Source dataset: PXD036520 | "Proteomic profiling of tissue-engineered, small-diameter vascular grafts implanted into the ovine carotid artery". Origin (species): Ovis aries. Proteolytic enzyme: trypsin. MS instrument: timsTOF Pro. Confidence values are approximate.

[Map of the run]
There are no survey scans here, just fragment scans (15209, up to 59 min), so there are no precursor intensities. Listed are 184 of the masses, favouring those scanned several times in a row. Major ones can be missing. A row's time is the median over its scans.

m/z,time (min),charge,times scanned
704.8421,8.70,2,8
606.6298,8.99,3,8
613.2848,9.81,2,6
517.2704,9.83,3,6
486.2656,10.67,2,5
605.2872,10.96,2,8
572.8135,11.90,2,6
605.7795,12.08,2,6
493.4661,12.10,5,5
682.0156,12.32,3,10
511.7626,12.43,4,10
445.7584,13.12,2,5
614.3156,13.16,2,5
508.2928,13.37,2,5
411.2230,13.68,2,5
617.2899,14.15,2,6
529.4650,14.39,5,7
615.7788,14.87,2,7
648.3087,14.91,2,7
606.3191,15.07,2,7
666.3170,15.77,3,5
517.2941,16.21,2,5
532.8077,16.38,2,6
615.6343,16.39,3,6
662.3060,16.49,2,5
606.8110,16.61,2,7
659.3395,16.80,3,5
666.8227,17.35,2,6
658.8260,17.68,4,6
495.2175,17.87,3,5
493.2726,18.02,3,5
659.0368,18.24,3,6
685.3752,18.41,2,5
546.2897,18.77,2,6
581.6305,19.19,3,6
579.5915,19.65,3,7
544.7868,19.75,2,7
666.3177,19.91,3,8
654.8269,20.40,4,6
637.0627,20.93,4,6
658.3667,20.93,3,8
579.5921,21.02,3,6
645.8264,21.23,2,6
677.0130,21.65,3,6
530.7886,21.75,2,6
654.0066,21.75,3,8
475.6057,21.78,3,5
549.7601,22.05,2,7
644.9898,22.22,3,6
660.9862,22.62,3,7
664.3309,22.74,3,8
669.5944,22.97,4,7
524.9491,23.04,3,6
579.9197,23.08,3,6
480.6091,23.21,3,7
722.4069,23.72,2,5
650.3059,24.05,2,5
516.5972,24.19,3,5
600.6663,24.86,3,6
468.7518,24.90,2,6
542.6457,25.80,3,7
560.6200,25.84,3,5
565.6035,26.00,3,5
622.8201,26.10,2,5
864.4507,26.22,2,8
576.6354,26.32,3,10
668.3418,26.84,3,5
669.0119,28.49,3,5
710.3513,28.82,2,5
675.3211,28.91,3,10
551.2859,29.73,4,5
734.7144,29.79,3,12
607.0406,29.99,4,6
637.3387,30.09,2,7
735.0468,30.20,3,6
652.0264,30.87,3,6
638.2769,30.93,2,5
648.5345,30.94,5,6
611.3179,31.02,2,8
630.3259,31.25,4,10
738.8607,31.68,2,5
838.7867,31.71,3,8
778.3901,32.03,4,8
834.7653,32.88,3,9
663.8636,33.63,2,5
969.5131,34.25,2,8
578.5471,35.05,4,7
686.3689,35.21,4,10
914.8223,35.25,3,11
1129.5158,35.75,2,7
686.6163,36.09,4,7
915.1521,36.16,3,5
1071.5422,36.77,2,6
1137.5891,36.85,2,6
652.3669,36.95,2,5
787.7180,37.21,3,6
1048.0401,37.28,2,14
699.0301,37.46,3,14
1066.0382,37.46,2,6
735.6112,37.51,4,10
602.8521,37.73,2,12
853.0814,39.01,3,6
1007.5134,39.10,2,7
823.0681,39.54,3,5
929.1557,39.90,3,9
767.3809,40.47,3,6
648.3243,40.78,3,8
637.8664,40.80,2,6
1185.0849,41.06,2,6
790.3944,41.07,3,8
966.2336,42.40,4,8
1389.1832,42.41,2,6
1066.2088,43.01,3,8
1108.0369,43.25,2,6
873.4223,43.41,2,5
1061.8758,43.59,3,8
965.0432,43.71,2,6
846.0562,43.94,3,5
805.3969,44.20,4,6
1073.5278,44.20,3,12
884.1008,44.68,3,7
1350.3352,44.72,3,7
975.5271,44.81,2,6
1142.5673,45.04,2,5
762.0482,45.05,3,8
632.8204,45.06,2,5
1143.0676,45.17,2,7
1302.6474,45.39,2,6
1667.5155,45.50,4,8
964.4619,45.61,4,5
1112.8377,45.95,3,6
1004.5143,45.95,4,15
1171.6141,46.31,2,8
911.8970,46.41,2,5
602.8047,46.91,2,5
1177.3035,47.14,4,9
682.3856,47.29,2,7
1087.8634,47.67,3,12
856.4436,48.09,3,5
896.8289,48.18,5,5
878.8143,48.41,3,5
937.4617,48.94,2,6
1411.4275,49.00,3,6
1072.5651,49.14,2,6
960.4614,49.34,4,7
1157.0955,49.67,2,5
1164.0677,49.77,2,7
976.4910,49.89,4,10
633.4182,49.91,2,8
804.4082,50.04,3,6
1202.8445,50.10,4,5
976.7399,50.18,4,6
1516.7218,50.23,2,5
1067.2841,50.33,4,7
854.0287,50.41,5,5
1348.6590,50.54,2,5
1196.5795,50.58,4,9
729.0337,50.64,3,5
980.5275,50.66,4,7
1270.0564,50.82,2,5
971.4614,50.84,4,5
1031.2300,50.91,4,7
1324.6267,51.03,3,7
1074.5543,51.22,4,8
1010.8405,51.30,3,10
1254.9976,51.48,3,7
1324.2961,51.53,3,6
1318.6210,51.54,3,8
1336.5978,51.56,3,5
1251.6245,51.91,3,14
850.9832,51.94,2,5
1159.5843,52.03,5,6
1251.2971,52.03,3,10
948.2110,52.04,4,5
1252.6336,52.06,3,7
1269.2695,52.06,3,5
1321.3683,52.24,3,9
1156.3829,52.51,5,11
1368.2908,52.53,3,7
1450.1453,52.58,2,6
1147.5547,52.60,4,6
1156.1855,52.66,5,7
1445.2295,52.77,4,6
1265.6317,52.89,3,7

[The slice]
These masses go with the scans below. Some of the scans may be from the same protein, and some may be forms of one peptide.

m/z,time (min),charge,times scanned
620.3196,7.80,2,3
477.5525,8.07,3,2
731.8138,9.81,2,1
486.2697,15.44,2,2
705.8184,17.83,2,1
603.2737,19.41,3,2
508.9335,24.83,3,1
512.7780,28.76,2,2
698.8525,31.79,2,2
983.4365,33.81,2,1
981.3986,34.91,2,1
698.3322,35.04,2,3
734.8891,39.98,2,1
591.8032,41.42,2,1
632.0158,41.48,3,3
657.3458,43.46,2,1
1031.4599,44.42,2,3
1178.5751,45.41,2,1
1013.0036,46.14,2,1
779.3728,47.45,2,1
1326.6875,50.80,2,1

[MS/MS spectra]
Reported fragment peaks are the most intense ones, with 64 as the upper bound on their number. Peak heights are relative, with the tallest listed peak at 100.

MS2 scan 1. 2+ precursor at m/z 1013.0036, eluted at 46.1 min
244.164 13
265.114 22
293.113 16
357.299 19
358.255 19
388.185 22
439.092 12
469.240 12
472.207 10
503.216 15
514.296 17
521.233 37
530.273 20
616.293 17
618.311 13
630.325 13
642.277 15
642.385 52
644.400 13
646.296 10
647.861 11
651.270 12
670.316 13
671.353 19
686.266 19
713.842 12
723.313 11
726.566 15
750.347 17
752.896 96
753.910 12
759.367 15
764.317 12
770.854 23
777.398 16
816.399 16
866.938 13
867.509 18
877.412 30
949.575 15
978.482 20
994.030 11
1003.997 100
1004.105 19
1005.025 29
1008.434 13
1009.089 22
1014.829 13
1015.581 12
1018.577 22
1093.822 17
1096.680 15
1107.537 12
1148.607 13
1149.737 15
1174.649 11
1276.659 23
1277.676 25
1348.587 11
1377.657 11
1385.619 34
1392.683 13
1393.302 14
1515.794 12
Leading candidate: EYLDIDQMIFDRELPK
Assignment confidence: 90%
Source protein: Amine oxidase (JEQ12_002717, A0A836A0U1)
Ion assignments:
y(2)	244.164
a(2)	265.114
b(2)	293.113
b(3)-H2O	388.185
b(4)-H2O	503.216
b(4)	521.233
b(5)-H2O	616.293
y(10)-NH3++	630.325
y(5)	642.385
y(12)++	752.896
y(14)++	866.938
precursor-H2O++	1003.997
b(8)	1008.434
y(9)	1148.607
y(10)	1276.659

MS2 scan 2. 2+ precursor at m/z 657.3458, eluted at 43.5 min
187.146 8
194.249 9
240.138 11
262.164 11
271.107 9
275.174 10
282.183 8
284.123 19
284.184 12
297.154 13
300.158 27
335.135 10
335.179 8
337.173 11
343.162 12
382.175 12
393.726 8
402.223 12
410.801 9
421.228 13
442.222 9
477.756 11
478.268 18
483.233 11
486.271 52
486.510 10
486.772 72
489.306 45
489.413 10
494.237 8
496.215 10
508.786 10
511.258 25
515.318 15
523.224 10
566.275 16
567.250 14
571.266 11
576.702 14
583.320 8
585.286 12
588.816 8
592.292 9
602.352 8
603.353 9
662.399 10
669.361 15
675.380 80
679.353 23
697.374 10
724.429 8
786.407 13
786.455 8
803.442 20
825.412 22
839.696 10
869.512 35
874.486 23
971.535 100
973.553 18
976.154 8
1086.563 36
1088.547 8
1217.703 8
Leading candidate: (+43.01)-ALDPAQWTIQK
Assignment confidence: 85%
Source protein: Amine oxidase (JEQ12_002717, A0A836A0U1)
Ion assignments:
y(2)	275.174
DPA internal	284.123
PAQ internal	297.154
b(3)	343.162
y(6)++	402.223
y(8)-NH3++	477.756
y(8)++	486.271
y(4)	489.306
b(5)	511.258
y(5)	675.380
PAQWTI internal	697.374
y(6)-NH3	786.407
y(6)	803.442
y(7)	874.486
y(8)	971.535
y(9)	1086.563

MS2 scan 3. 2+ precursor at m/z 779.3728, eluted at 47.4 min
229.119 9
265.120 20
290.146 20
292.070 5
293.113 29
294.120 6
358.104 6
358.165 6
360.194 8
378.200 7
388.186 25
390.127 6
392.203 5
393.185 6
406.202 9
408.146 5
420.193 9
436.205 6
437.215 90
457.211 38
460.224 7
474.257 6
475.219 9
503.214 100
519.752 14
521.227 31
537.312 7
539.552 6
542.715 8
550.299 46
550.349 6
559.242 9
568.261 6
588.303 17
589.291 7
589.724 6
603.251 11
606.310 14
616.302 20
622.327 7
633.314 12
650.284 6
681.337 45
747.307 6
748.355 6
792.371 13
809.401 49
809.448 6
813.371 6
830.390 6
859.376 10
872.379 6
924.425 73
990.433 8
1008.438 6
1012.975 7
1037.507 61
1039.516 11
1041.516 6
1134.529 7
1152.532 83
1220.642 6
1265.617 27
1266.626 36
Compared with scan 1, this peptide measures about 467.26 Da lighter. Shared peaks include that scan's b(2), b(4) and b(8). Shifted by that mass, divided by the ion's charge: scan 1's y(9) to 681.337 (y(5) here), y(10) to 809.401 (y(6) here), y(14)++ to 633.314 (y(10)++ here).
Leading candidate: EYLDIDQMIFDR
Assignment confidence: 90%
Source protein: Amine oxidase (JEQ12_002717, A0A836A0U1)
Ion assignments:
LD internal	229.119
a(2)	265.120
y(2)	290.146
b(2)	293.113
a(3)	378.200
b(3)-H2O	388.186
MIF internal	392.203
b(3)	406.202
y(3)-NH3	420.193
y(3)	437.215
b(4)-H2O	503.214
b(4)	521.227
y(4)	550.299
y(9)-NH3++	568.261
b(5)-H2O	616.302
y(10)++	633.314
y(5)	681.337
y(6)-NH3	792.371
y(6)	809.401
b(7)-H2O	859.376
y(7)	924.425
b(8)-H2O	990.433
b(8)	1008.438
y(8)	1037.507
y(9)-H2O	1134.529
y(9)	1152.532
y(10)	1265.617
y(10) 13C	1266.626

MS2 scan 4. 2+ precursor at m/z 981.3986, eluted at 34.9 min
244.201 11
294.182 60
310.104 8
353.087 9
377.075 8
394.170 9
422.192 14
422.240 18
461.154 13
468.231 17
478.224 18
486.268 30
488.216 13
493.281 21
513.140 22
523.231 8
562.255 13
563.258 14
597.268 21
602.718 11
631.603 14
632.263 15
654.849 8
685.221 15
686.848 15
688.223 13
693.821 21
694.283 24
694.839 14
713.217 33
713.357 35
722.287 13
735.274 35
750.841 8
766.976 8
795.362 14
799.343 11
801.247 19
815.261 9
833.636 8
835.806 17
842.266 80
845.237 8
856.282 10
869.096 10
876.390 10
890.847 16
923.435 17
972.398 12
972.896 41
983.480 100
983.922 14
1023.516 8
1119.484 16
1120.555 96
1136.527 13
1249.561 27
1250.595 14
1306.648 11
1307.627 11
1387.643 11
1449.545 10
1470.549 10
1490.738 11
Leading candidate: C(+57.02)AC(+57.02)SN(-17.03)HEPYFGYAGAFK
Assignment confidence: 35%
Source protein: Signal recognition particle receptor subunit beta (JEQ12_001804, A0A836AQP3), if the peptide is right
Ion assignments:
y(2)	294.182
y(4)	422.240
b(8)-H2O++	461.154
y(5)	493.281
a(6)	685.221
y(12)++	693.821
b(6)	713.217
y(7)	713.357
b(12)++	735.274
b(7)	842.266
precursor-H2O++	972.398
precursor-NH3++	972.896
y(9)	1023.516
y(10)	1120.555

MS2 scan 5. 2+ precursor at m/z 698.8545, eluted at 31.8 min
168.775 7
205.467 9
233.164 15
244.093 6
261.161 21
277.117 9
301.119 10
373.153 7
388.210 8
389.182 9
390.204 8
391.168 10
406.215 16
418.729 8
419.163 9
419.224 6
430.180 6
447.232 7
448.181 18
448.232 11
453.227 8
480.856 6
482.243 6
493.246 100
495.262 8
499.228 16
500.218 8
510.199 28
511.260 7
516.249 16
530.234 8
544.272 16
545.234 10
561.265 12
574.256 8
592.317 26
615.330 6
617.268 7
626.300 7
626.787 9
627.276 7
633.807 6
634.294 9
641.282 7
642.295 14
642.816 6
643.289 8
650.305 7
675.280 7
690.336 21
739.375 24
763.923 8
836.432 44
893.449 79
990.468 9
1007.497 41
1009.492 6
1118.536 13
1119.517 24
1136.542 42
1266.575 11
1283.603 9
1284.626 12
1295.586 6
Leading candidate: IFENGPFVSC(+57.02)VK
Assignment confidence: 99%
Source protein: Signal recognition particle receptor subunit beta (JEQ12_001804, A0A836AQP3)
Ion assignments:
a(2)	233.164
EN internal	244.093
b(2)	261.161
FE internal	277.117
y(3)-NH3	389.182
b(3)	390.204
y(3)	406.215
y(8)++	447.232
FENG internal	448.181
y(4)	493.246
b(5)	561.265
y(5)	592.317
y(11)-NH3++	633.807
b(6)-NH3	641.282
precursor-NH3++	690.336
y(6)	739.375
y(7)	836.432
y(8)	893.449
y(9)-NH3	990.468
y(9)	1007.497
y(10)-H2O	1118.536
y(10)-NH3	1119.517
y(10)	1136.542
y(11)-NH3	1266.575
y(11)	1283.603

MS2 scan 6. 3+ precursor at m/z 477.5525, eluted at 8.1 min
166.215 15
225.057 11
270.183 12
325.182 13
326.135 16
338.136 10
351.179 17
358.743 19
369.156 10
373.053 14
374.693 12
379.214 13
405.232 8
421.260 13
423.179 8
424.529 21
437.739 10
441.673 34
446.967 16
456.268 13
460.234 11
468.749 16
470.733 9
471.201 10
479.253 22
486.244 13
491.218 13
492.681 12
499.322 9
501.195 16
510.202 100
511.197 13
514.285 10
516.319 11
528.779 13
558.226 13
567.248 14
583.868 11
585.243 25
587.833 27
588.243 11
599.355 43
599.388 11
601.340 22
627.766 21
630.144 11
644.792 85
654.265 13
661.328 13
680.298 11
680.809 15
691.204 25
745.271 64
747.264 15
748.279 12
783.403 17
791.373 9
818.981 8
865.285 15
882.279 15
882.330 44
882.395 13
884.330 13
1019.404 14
Leading candidate: AAGVLHHC(+57.02)C(+57.02)SYR
Assignment confidence: 99%
Source protein: Amine oxidase (JEQ12_002717, A0A836A0U1)
Ion assignments:
GVL internal	270.183
y(6)++	441.673
y(7)-H2O++	501.195
y(7)++	510.202
y(8)-NH3++	558.226
y(4)	585.243
y(10)++	644.792
y(11)++	680.298
y(5)	745.271
y(6)	882.330
y(7)	1019.404

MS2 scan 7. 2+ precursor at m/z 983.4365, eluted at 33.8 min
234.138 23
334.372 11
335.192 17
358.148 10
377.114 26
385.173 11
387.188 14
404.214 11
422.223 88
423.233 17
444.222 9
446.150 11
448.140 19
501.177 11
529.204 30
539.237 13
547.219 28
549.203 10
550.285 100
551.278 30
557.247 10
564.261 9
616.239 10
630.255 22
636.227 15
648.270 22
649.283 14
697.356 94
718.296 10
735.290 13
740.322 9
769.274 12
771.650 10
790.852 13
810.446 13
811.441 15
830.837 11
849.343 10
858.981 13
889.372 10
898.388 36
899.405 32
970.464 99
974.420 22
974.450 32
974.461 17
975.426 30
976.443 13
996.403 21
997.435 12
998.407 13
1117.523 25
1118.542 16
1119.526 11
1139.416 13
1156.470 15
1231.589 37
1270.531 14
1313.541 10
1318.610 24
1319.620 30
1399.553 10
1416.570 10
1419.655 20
Leading candidate: AVTDC(+57.02)TSNFC(+57.02)LFQSTSK
Assignment confidence: 99%
Source protein: Signal recognition particle receptor subunit beta (JEQ12_001804, A0A836AQP3)
Ion assignments:
y(3)	335.192
TDC(+57.02) internal	377.114
b(4)	387.188
y(4)-H2O	404.214
y(4)	422.223
b(5)-H2O	529.204
b(5)	547.219
y(5)	550.285
b(6)-H2O	630.255
b(6)	648.270
y(6)	697.356
b(7)	735.290
y(7)	810.446
b(8)	849.343
y(15)-H2O++	889.372
y(15)++	898.388
y(8)	970.464
precursor-H2O++	974.420
b(9)	996.403
y(9)	1117.523
b(10)-NH3	1139.416
y(10)	1231.589
y(11)	1318.610
y(11) 13C	1319.620
b(12)-NH3	1399.553
b(12)	1416.570
y(12)	1419.655

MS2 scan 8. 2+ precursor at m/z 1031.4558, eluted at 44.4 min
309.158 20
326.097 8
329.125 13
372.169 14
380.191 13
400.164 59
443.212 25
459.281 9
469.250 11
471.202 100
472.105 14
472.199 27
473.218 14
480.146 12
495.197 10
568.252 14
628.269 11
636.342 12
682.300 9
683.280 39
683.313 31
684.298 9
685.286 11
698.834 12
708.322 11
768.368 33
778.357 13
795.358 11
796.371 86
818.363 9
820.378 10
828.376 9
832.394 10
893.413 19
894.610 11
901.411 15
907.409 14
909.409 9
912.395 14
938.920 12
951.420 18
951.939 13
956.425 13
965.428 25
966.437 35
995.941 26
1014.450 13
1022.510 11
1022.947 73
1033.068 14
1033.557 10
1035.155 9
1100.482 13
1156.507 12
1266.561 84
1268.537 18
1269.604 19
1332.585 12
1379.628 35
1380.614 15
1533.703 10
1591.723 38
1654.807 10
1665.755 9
Leading candidate: APAC(+57.02)APDLPDFSHAGFFQN
Assignment confidence: 99%
Source protein: Amine oxidase (JEQ12_002717, A0A836A0U1)
Ion assignments:
a(4)	372.169
b(4)	400.164
b(5)	471.202
b(6)	568.252
b(7)	683.280
y(6)	683.313
a(8)	768.368
b(8)-H2O	778.357
b(8)	796.371
y(7)	820.378
b(9)	893.413
b(17)++	901.411
y(8)	907.409
y(17)-NH3++	938.920
b(18)-H2O++	956.425
b(18)++	965.428
y(18)++	995.941
precursor-NH3++	1022.947
y(11)	1266.561
b(13)	1379.628
y(14)	1591.723

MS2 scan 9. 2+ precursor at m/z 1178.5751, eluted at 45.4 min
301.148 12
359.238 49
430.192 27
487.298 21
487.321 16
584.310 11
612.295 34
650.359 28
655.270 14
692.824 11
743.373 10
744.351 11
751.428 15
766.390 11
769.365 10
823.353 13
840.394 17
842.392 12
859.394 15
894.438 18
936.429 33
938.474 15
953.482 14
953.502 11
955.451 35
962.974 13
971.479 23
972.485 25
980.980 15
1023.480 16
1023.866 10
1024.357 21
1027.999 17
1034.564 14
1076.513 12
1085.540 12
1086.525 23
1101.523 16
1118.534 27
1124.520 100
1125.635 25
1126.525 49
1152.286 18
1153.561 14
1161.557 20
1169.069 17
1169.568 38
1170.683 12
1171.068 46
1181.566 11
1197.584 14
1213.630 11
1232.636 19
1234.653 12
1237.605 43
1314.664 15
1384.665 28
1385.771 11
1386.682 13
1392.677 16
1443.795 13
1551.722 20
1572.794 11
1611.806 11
Leading candidate: unknown
Several fragments fit a peptide of similar m/z: SVNESLNNLFITEEDYQALR [z=2] - b(3) 301.148, y(3) 359.238, b(4) 430.192, y(4) 487.298, y(5) 650.359, b(7) 744.351, b(9) 971.479, y(8) 1023.480, y(9) 1124.520, y(10) 1237.605, y(11) 1384.665, y(13) 1611.806

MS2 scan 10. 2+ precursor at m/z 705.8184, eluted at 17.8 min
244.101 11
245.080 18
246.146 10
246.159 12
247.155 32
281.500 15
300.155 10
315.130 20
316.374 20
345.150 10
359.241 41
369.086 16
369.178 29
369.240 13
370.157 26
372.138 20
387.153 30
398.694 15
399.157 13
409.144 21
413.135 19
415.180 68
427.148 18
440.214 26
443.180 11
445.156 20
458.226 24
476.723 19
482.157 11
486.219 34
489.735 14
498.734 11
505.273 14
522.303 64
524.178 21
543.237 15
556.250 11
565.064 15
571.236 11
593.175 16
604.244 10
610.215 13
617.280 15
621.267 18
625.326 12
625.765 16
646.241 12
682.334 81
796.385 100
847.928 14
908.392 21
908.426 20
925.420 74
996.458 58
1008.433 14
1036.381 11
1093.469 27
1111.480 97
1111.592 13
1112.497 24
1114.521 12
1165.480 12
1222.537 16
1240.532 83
Leading candidate: AVEDAENC(+57.02)YLAR
Assignment confidence: 99%
Source protein: Signal recognition particle receptor subunit beta (JEQ12_001804, A0A836AQP3)
Ion assignments:
y(2)	246.159
b(3)	300.155
AEN internal	315.130
y(3)	359.241
y(6)++	398.694
b(4)	415.180
EDAE internal	445.156
a(5)	458.226
b(5)	486.219
y(8)-H2O++	489.735
y(8)++	498.734
y(4)-NH3	505.273
y(4)	522.303
y(9)++	556.250
y(5)	682.334
y(6)	796.385
y(7)-NH3	908.392
y(7)	925.420
y(8)	996.458
y(9)-H2O	1093.469
y(9)	1111.480
b(10)	1165.480
y(10)-H2O	1222.537
y(10)	1240.532

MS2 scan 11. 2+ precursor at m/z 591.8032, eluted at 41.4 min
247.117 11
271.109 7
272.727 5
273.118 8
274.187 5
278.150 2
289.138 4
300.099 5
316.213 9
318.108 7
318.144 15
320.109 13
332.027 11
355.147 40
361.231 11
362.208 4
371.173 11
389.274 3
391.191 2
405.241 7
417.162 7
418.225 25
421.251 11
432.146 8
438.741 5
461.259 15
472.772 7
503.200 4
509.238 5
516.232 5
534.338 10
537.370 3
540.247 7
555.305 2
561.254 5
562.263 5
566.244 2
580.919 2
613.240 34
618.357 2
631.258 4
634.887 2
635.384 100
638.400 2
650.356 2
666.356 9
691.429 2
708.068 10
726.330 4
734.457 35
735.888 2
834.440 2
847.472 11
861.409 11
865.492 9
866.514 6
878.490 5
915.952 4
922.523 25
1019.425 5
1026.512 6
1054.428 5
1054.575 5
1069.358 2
Leading candidate: EMGMVTIFVR
Assignment confidence: 99%
Source protein: Epoxide hydrolase 2 (EPHX2, A0AC11DPP0)
Ion assignments:
y(2)	274.187
b(3)-H2O	300.099
b(3)	318.108
MGM internal	320.109
TIF internal	362.208
y(3)	421.251
y(4)	534.338
y(5)-NH3	618.357
b(6)-H2O	631.258
y(5)	635.384
y(6)	734.457
y(7)-H2O	847.472
y(7)	865.492
y(8)	922.523

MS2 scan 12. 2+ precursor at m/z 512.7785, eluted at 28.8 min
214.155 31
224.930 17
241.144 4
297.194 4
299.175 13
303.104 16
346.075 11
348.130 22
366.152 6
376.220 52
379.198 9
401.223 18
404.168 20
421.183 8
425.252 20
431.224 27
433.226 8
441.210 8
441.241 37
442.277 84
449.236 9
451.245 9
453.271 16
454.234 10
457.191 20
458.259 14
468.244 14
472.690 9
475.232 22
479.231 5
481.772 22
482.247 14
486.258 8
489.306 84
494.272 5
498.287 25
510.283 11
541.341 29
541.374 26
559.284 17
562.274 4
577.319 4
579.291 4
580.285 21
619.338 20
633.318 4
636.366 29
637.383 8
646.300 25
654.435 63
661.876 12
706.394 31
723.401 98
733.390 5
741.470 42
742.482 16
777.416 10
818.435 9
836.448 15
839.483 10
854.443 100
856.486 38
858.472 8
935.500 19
Leading candidate: AVMSFLTQK
Assignment confidence: 99%
Source protein: Amine oxidase (JEQ12_002717, A0A836A0U1)
Ion assignments:
y(3)	376.220
SFLT internal	449.236
MSFL internal	479.231
y(4)	489.306
y(5)-NH3	619.338
y(5)	636.366
y(6)	723.401
y(7)-H2O	836.448
y(7)	854.443
y(8)-H2O	935.500

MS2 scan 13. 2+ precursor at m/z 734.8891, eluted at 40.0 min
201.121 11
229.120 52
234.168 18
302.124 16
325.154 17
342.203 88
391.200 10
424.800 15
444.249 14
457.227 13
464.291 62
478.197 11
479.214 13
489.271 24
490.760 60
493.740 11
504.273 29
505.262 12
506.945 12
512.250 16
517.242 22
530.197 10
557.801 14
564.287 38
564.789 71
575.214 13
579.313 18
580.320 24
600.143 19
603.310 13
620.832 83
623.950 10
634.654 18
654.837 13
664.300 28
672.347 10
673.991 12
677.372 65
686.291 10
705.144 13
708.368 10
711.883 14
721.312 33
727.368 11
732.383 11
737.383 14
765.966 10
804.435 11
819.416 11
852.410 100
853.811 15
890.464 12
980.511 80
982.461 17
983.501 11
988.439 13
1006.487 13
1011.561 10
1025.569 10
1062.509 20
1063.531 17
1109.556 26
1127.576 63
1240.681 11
Leading candidate: DLLFKDSADGFLK
Assignment confidence: 99%
Source protein: Signal recognition particle receptor subunit beta (JEQ12_001804, A0A836AQP3)
Ion assignments:
a(2)	201.121
b(2)	229.120
b(3)	342.203
FKD internal	391.200
y(4)	464.291
b(4)	489.271
y(9)++	490.760
y(10)++	564.287
y(5)	579.313
y(11)++	620.832
y(12)++	677.372
b(6)	732.383
y(7)	737.383
b(7)	819.416
y(8)	852.410
b(8)	890.464
y(9)	980.511
b(10)	1062.509
y(10)-H2O	1109.556
y(10)	1127.576
y(11)	1240.681

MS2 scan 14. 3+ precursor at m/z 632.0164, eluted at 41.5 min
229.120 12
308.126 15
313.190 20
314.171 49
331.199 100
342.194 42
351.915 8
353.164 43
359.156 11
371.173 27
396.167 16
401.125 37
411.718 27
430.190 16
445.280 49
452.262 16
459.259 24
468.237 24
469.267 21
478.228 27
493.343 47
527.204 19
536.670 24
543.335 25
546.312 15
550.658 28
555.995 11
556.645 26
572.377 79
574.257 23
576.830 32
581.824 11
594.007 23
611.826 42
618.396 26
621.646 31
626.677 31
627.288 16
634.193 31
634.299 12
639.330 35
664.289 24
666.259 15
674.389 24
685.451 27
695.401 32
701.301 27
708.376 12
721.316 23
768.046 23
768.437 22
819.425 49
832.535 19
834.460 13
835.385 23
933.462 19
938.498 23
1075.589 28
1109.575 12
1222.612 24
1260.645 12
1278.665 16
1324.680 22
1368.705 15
Leading candidate: DLLFKDSADGFLKIPSK
Assignment confidence: 99%
Source protein: Signal recognition particle receptor subunit beta (JEQ12_001804, A0A836AQP3)
Ion assignments:
b(2)	229.120
y(3)-H2O	313.190
y(3)-NH3	314.171
y(3)	331.199
y(8)++	445.280
FKDS internal	478.228
y(5)	572.377
y(11)++	581.824
y(12)++	639.330
y(6)	685.451
b(7)	819.425
y(7)	832.535
y(12)-NH3	1260.645

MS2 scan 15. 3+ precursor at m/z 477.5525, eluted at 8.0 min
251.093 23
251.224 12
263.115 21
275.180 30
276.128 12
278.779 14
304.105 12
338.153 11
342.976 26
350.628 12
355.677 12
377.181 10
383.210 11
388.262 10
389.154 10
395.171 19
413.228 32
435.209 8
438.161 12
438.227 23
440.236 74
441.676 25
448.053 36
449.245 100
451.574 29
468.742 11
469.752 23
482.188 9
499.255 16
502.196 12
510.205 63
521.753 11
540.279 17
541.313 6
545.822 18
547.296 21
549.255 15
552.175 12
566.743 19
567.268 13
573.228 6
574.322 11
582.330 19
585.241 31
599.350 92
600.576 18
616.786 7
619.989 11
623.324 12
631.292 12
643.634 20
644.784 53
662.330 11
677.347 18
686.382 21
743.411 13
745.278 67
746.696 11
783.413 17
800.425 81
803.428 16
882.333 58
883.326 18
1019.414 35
Same precursor as scan 6 and at about the same time. Recurring here: scan 6's y(4), y(5), y(6), y(6)++, y(7), y(7)++ and y(10)++.
Leading candidate: AAGVLHHC(+57.02)C(+57.02)SYR
Assignment confidence: 99%
Source protein: Amine oxidase (JEQ12_002717, A0A836A0U1)
Ion assignments:
y(6)++	441.676
y(7)++	510.205
y(8)++	566.743
y(4)	585.241
y(10)++	644.784
b(7)	686.382
y(5)	745.278
y(6)	882.333
y(7)	1019.414

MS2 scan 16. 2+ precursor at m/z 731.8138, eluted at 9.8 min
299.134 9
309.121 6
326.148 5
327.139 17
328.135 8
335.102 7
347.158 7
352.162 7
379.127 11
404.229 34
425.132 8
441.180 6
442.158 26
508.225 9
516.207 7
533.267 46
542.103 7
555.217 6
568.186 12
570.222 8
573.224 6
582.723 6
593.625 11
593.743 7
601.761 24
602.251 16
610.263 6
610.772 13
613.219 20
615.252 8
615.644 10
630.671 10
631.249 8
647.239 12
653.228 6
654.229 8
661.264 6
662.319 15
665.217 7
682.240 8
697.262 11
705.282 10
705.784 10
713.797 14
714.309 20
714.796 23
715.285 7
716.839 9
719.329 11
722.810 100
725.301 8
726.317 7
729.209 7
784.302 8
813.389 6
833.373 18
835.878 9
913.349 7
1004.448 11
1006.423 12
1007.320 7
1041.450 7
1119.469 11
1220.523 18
Leading candidate: QNTDGNNGEEWAK
Assignment confidence: 99%
Source protein: Signal recognition particle receptor subunit beta (JEQ12_001804, A0A836AQP3)
Ion assignments:
b(3)-H2O	326.148
y(3)	404.229
b(4)-H2O	441.180
b(4)-NH3	442.158
b(5)	516.207
y(4)	533.267
y(11)-H2O++	601.761
y(11)-NH3++	602.251
y(11)++	610.772
b(6)-NH3	613.219
y(5)	662.319
y(6)	719.329
precursor-H2O++	722.810
y(7)	833.373
y(9)	1004.448
y(10)	1119.469
y(11)	1220.523

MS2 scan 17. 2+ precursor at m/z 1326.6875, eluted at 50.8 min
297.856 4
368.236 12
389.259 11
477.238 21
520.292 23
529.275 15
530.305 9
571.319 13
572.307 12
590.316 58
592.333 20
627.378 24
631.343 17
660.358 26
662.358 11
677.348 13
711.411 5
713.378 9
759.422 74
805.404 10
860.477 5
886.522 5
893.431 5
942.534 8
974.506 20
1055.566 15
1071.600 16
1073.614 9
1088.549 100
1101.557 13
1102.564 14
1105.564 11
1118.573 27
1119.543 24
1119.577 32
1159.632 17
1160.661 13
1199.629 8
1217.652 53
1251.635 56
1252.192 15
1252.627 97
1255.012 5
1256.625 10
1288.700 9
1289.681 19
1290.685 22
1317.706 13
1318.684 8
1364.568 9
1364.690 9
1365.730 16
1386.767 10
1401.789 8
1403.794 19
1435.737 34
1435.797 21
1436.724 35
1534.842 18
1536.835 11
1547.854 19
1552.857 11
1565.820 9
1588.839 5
Leading candidate: LAYEISLQEAVAIYGGNTPAAMLTR
Assignment confidence: 99%
Source protein: Amine oxidase (JEQ12_002717, A0A836A0U1)
Ion assignments:
b(4)	477.238
y(4)	520.292
b(5)-H2O	572.307
b(5)	590.316
y(6)	662.358
b(6)	677.348
y(7)	759.422
y(8)	860.477
y(9)	974.506
y(11)	1088.549
b(10)-NH3	1101.557
b(10)-NH3 13C	1102.564
b(10)	1118.573
b(10) 13C	1119.577
b(11)-H2O	1199.629
b(11)	1217.652
y(12)	1251.635
b(12)	1288.700
precursor-H2O++	1317.706
y(13)	1364.690
b(13)	1401.789
y(14)	1435.737
y(16)-NH3	1588.839

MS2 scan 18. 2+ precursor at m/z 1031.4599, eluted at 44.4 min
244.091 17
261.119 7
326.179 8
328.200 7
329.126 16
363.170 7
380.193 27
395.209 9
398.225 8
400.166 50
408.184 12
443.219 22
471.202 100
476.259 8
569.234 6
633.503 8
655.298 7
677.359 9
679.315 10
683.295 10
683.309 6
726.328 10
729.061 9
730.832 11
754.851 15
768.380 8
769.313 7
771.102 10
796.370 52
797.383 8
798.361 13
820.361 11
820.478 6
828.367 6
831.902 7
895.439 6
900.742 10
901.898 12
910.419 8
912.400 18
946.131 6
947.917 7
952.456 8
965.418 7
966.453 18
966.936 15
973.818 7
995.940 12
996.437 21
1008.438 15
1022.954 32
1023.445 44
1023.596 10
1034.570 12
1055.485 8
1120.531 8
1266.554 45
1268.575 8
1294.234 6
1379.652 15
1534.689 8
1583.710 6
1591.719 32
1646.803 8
The same precursor as scan 8 and at about the same time. Recurring here: scan 8's b(7), b(8), b(18)++, y(6), y(7), y(11), y(14) and y(18)++.
Leading candidate: APAC(+57.02)APDLPDFSHAGFFQN
Assignment confidence: 98%
Source protein: Amine oxidase (JEQ12_002717, A0A836A0U1)
Ion assignments:
y(2)-NH3	244.091
y(2)	261.119
PAC(+57.02) internal	329.126
b(4)	400.166
y(3)	408.184
b(5)	471.202
b(7)	683.295
y(6)	683.309
b(8)	796.370
y(7)	820.361
b(18)++	965.418
y(18)++	995.940
y(18)++ 13C	996.437
b(10)	1008.438
precursor-NH3++	1022.954
y(11)	1266.554
y(12)	1379.652
y(14)	1591.719

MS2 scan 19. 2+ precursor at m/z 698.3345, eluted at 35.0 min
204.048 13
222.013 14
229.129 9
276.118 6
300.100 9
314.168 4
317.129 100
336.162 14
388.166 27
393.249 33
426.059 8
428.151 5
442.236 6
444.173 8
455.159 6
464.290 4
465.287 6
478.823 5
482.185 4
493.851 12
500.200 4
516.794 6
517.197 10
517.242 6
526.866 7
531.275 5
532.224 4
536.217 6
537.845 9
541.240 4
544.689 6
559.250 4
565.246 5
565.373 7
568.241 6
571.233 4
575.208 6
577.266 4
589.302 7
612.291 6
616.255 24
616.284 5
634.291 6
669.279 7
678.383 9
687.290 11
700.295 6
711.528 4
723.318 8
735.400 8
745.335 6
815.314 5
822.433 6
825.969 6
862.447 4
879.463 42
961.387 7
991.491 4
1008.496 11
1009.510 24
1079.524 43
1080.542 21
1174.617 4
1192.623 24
Leading candidate: (+43.01)-C(+57.02)LAEGSGDVAFVK
Assignment confidence: 90%
Source protein: Signal recognition particle receptor subunit beta (JEQ12_001804, A0A836AQP3)
Ion assignments:
b(2)	317.129
b(3)	388.166
y(3)	393.249
y(4)	464.290
y(11)-H2O++	531.275
y(6)	678.383
y(7)	735.400
b(8)-H2O	815.314
y(8)	822.433
y(9)-NH3	862.447
y(9)	879.463
y(10)-NH3	991.491
y(10)	1008.496
y(11)	1079.524
y(12)-H2O	1174.617
y(12)	1192.623

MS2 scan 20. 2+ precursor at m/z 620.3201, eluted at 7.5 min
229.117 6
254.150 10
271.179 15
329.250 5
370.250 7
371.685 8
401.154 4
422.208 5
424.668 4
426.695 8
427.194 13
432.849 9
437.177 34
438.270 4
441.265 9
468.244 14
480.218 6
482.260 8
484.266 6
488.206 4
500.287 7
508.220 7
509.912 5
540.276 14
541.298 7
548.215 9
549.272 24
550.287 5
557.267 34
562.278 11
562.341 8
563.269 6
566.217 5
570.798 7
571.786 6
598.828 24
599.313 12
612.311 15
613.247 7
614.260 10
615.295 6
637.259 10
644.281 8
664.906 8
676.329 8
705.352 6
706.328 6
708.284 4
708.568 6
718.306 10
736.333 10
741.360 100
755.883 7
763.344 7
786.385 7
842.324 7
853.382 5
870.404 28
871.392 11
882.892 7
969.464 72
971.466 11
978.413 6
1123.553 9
Leading candidate: AAKVESYRC(+57.02)R
Assignment confidence: 90%
Source protein: Mitochondrial rRNA methyltransferase 2 (MRM2, A0AC11E9U5)
Ion assignments:
b(3)-NH3	254.150
b(3)	271.179
b(4)	370.250
y(6)-H2O++	426.695
y(6)-NH3++	427.194
b(5)-NH3	482.260
y(8)-H2O++	540.276
y(8)++	549.272
y(5)	741.360
y(6)-NH3	853.382
y(6)	870.404
y(7)	969.464

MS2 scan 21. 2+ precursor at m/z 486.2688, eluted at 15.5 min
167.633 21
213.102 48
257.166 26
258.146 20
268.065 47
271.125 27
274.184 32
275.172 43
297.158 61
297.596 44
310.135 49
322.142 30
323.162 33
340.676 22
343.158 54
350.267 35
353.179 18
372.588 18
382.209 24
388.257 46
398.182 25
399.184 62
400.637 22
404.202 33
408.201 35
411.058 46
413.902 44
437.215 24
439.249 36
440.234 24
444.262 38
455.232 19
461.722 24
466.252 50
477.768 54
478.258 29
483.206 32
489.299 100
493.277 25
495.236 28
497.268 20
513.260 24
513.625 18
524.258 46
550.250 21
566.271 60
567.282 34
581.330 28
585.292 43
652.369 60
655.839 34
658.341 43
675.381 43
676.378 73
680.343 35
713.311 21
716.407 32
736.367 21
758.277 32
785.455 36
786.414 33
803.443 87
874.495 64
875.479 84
Relative to scan 2, the neutral mass is about 342.15 Da lighter. Shared peaks include scan 2's y(2), y(4), y(5), y(6) and y(7).
Leading candidate: PAQWTIQK
Assignment confidence: 99%
Source protein: Amine oxidase (JEQ12_002717, A0A836A0U1)
Ion assignments:
y(2)-NH3	258.146
y(2)	275.172
b(3)	297.158
y(3)	388.257
y(4)	489.299
b(5)-H2O	566.271
y(5)	675.381
b(6)-NH3	680.343
y(6)-NH3	786.414
y(6)	803.443
y(7)	874.495

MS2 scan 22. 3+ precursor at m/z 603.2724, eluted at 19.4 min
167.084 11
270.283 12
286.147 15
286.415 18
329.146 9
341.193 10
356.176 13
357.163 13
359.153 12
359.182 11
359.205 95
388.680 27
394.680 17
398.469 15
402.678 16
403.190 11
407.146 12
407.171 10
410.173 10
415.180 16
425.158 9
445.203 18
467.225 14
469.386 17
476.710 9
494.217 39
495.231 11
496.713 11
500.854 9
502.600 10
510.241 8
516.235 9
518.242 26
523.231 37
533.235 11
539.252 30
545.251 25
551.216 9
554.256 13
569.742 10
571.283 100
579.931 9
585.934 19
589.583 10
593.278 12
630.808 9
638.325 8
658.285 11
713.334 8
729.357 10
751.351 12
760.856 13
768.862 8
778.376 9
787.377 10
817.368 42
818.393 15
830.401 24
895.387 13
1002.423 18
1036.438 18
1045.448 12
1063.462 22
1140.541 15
Leading candidate: SSPC(+57.02)VHYFTGTPDPSR
Assignment confidence: 90%
Source protein: Secernin-1 (JEQ12_015572, A0A836A790)
Ion assignments:
y(5)++	286.147
y(3)-H2O	341.193
y(7)-H2O++	356.176
PC(+57.02)V internal	357.163
y(3)	359.205
b(7)-H2O++	407.171
PC(+57.02)VH internal	494.217
y(14)+++	545.251
y(5)-NH3	554.256
y(5)	571.283
y(7)	729.357
y(13)++	768.862
y(14)++	817.368
y(8)	830.401
y(10)	1140.541

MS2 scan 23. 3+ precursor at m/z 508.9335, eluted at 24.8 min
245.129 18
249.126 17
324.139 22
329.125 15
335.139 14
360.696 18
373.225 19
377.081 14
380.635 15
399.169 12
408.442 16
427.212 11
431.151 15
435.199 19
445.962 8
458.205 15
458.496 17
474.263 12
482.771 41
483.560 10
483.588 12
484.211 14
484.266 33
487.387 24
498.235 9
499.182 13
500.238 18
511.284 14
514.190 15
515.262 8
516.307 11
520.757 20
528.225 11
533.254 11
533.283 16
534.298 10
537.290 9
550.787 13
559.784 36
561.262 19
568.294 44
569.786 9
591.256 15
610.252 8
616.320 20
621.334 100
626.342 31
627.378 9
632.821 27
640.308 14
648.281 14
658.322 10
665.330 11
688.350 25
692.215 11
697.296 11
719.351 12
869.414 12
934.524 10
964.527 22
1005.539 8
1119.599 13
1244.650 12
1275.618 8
Relative to scan 5, this peptide measures about 128.08 Da heavier. The peaks in common include that scan's b(5). Shifted by that mass, divided by the ion's charge: that scan's y(3) to 534.298 (y(4) here), y(4) to 621.334 (y(5) here), y(7) to 964.527 (y(8) here), y(8)++ to 511.284 (y(9)++ here).
Leading candidate: IFENGPFVSC(+57.02)VKK
Assignment confidence: 99%
Source protein: Signal recognition particle receptor subunit beta (JEQ12_001804, A0A836AQP3)
Ion assignments:
y(8)-NH3++	474.263
y(8)++	482.771
y(9)++	511.284
y(4)	534.298
y(10)-NH3++	559.784
b(5)	561.262
y(10)++	568.294
PFVSC(+57.02) internal	591.256
y(5)	621.334
y(11)++	632.821
b(6)-H2O	640.308
b(6)	658.322
y(8)	964.527

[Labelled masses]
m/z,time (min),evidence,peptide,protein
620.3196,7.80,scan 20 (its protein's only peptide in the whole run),AAKVESYRC(+57.02)R,MRM2 (rests on one peptide)
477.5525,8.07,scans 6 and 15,AAGVLHHC(+57.02)C(+57.02)SYR,Amine oxidase (A0A836A0U1)
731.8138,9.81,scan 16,QNTDGNNGEEWAK,Signal recognition particle receptor subunit beta (A0A836AQP3)
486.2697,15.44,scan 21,PAQWTIQK,Amine oxidase (A0A836A0U1)
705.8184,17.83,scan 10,AVEDAENC(+57.02)YLAR,Signal recognition particle receptor subunit beta (A0A836AQP3)
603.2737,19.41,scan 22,SSPC(+57.02)VHYFTGTPDPSR,Secernin-1 (A0A836A790)
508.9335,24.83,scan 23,IFENGPFVSC(+57.02)VKK,Signal recognition particle receptor subunit beta (A0A836AQP3)
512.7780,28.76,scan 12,AVMSFLTQK,Amine oxidase (A0A836A0U1)
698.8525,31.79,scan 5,IFENGPFVSC(+57.02)VK,Signal recognition particle receptor subunit beta (A0A836AQP3)
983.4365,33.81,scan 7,AVTDC(+57.02)TSNFC(+57.02)LFQSTSK,Signal recognition particle receptor subunit beta (A0A836AQP3)
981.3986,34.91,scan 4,C(+57.02)AC(+57.02)SN(-17.03)HEPYFGYAGAFK (only a guess),"Signal recognition particle receptor subunit beta (A0A836AQP3), if the peptide is right"
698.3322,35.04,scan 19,(+43.01)-C(+57.02)LAEGSGDVAFVK,Signal recognition particle receptor subunit beta (A0A836AQP3)
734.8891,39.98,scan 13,DLLFKDSADGFLK,Signal recognition particle receptor subunit beta (A0A836AQP3)
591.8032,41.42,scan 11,EMGMVTIFVR,EPHX2
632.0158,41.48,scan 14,DLLFKDSADGFLKIPSK,Signal recognition particle receptor subunit beta (A0A836AQP3)
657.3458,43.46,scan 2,(+43.01)-ALDPAQWTIQK,Amine oxidase (A0A836A0U1)
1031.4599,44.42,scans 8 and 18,APAC(+57.02)APDLPDFSHAGFFQN,Amine oxidase (A0A836A0U1)
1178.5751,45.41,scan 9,unlabelled,-
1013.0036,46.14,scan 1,EYLDIDQMIFDRELPK,Amine oxidase (A0A836A0U1)
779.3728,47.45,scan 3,EYLDIDQMIFDR,Amine oxidase (A0A836A0U1)
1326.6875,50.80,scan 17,LAYEISLQEAVAIYGGNTPAAMLTR,Amine oxidase (A0A836A0U1)

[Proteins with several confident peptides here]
- Scans 1, 2, 3, 6, 8, 12, 15, 17, 18 and 21: 8 peptides of Amine oxidase (JEQ12_002717, A0A836A0U1). These scans cover residues 70-78, 175-202, 253-263, 359-383 and 745-763 of its 763 residues.
- Scans 5, 7, 10, 13, 14, 16, 19 and 23: 8 peptides of Signal recognition particle receptor subunit beta (JEQ12_001804, A0A836AQP3). These scans cover residues 726-738, 895-907, 993-1009, 1244-1256, 1274-1285 and 1315-1331 of its 1662 residues. Scan 4 may belong here too.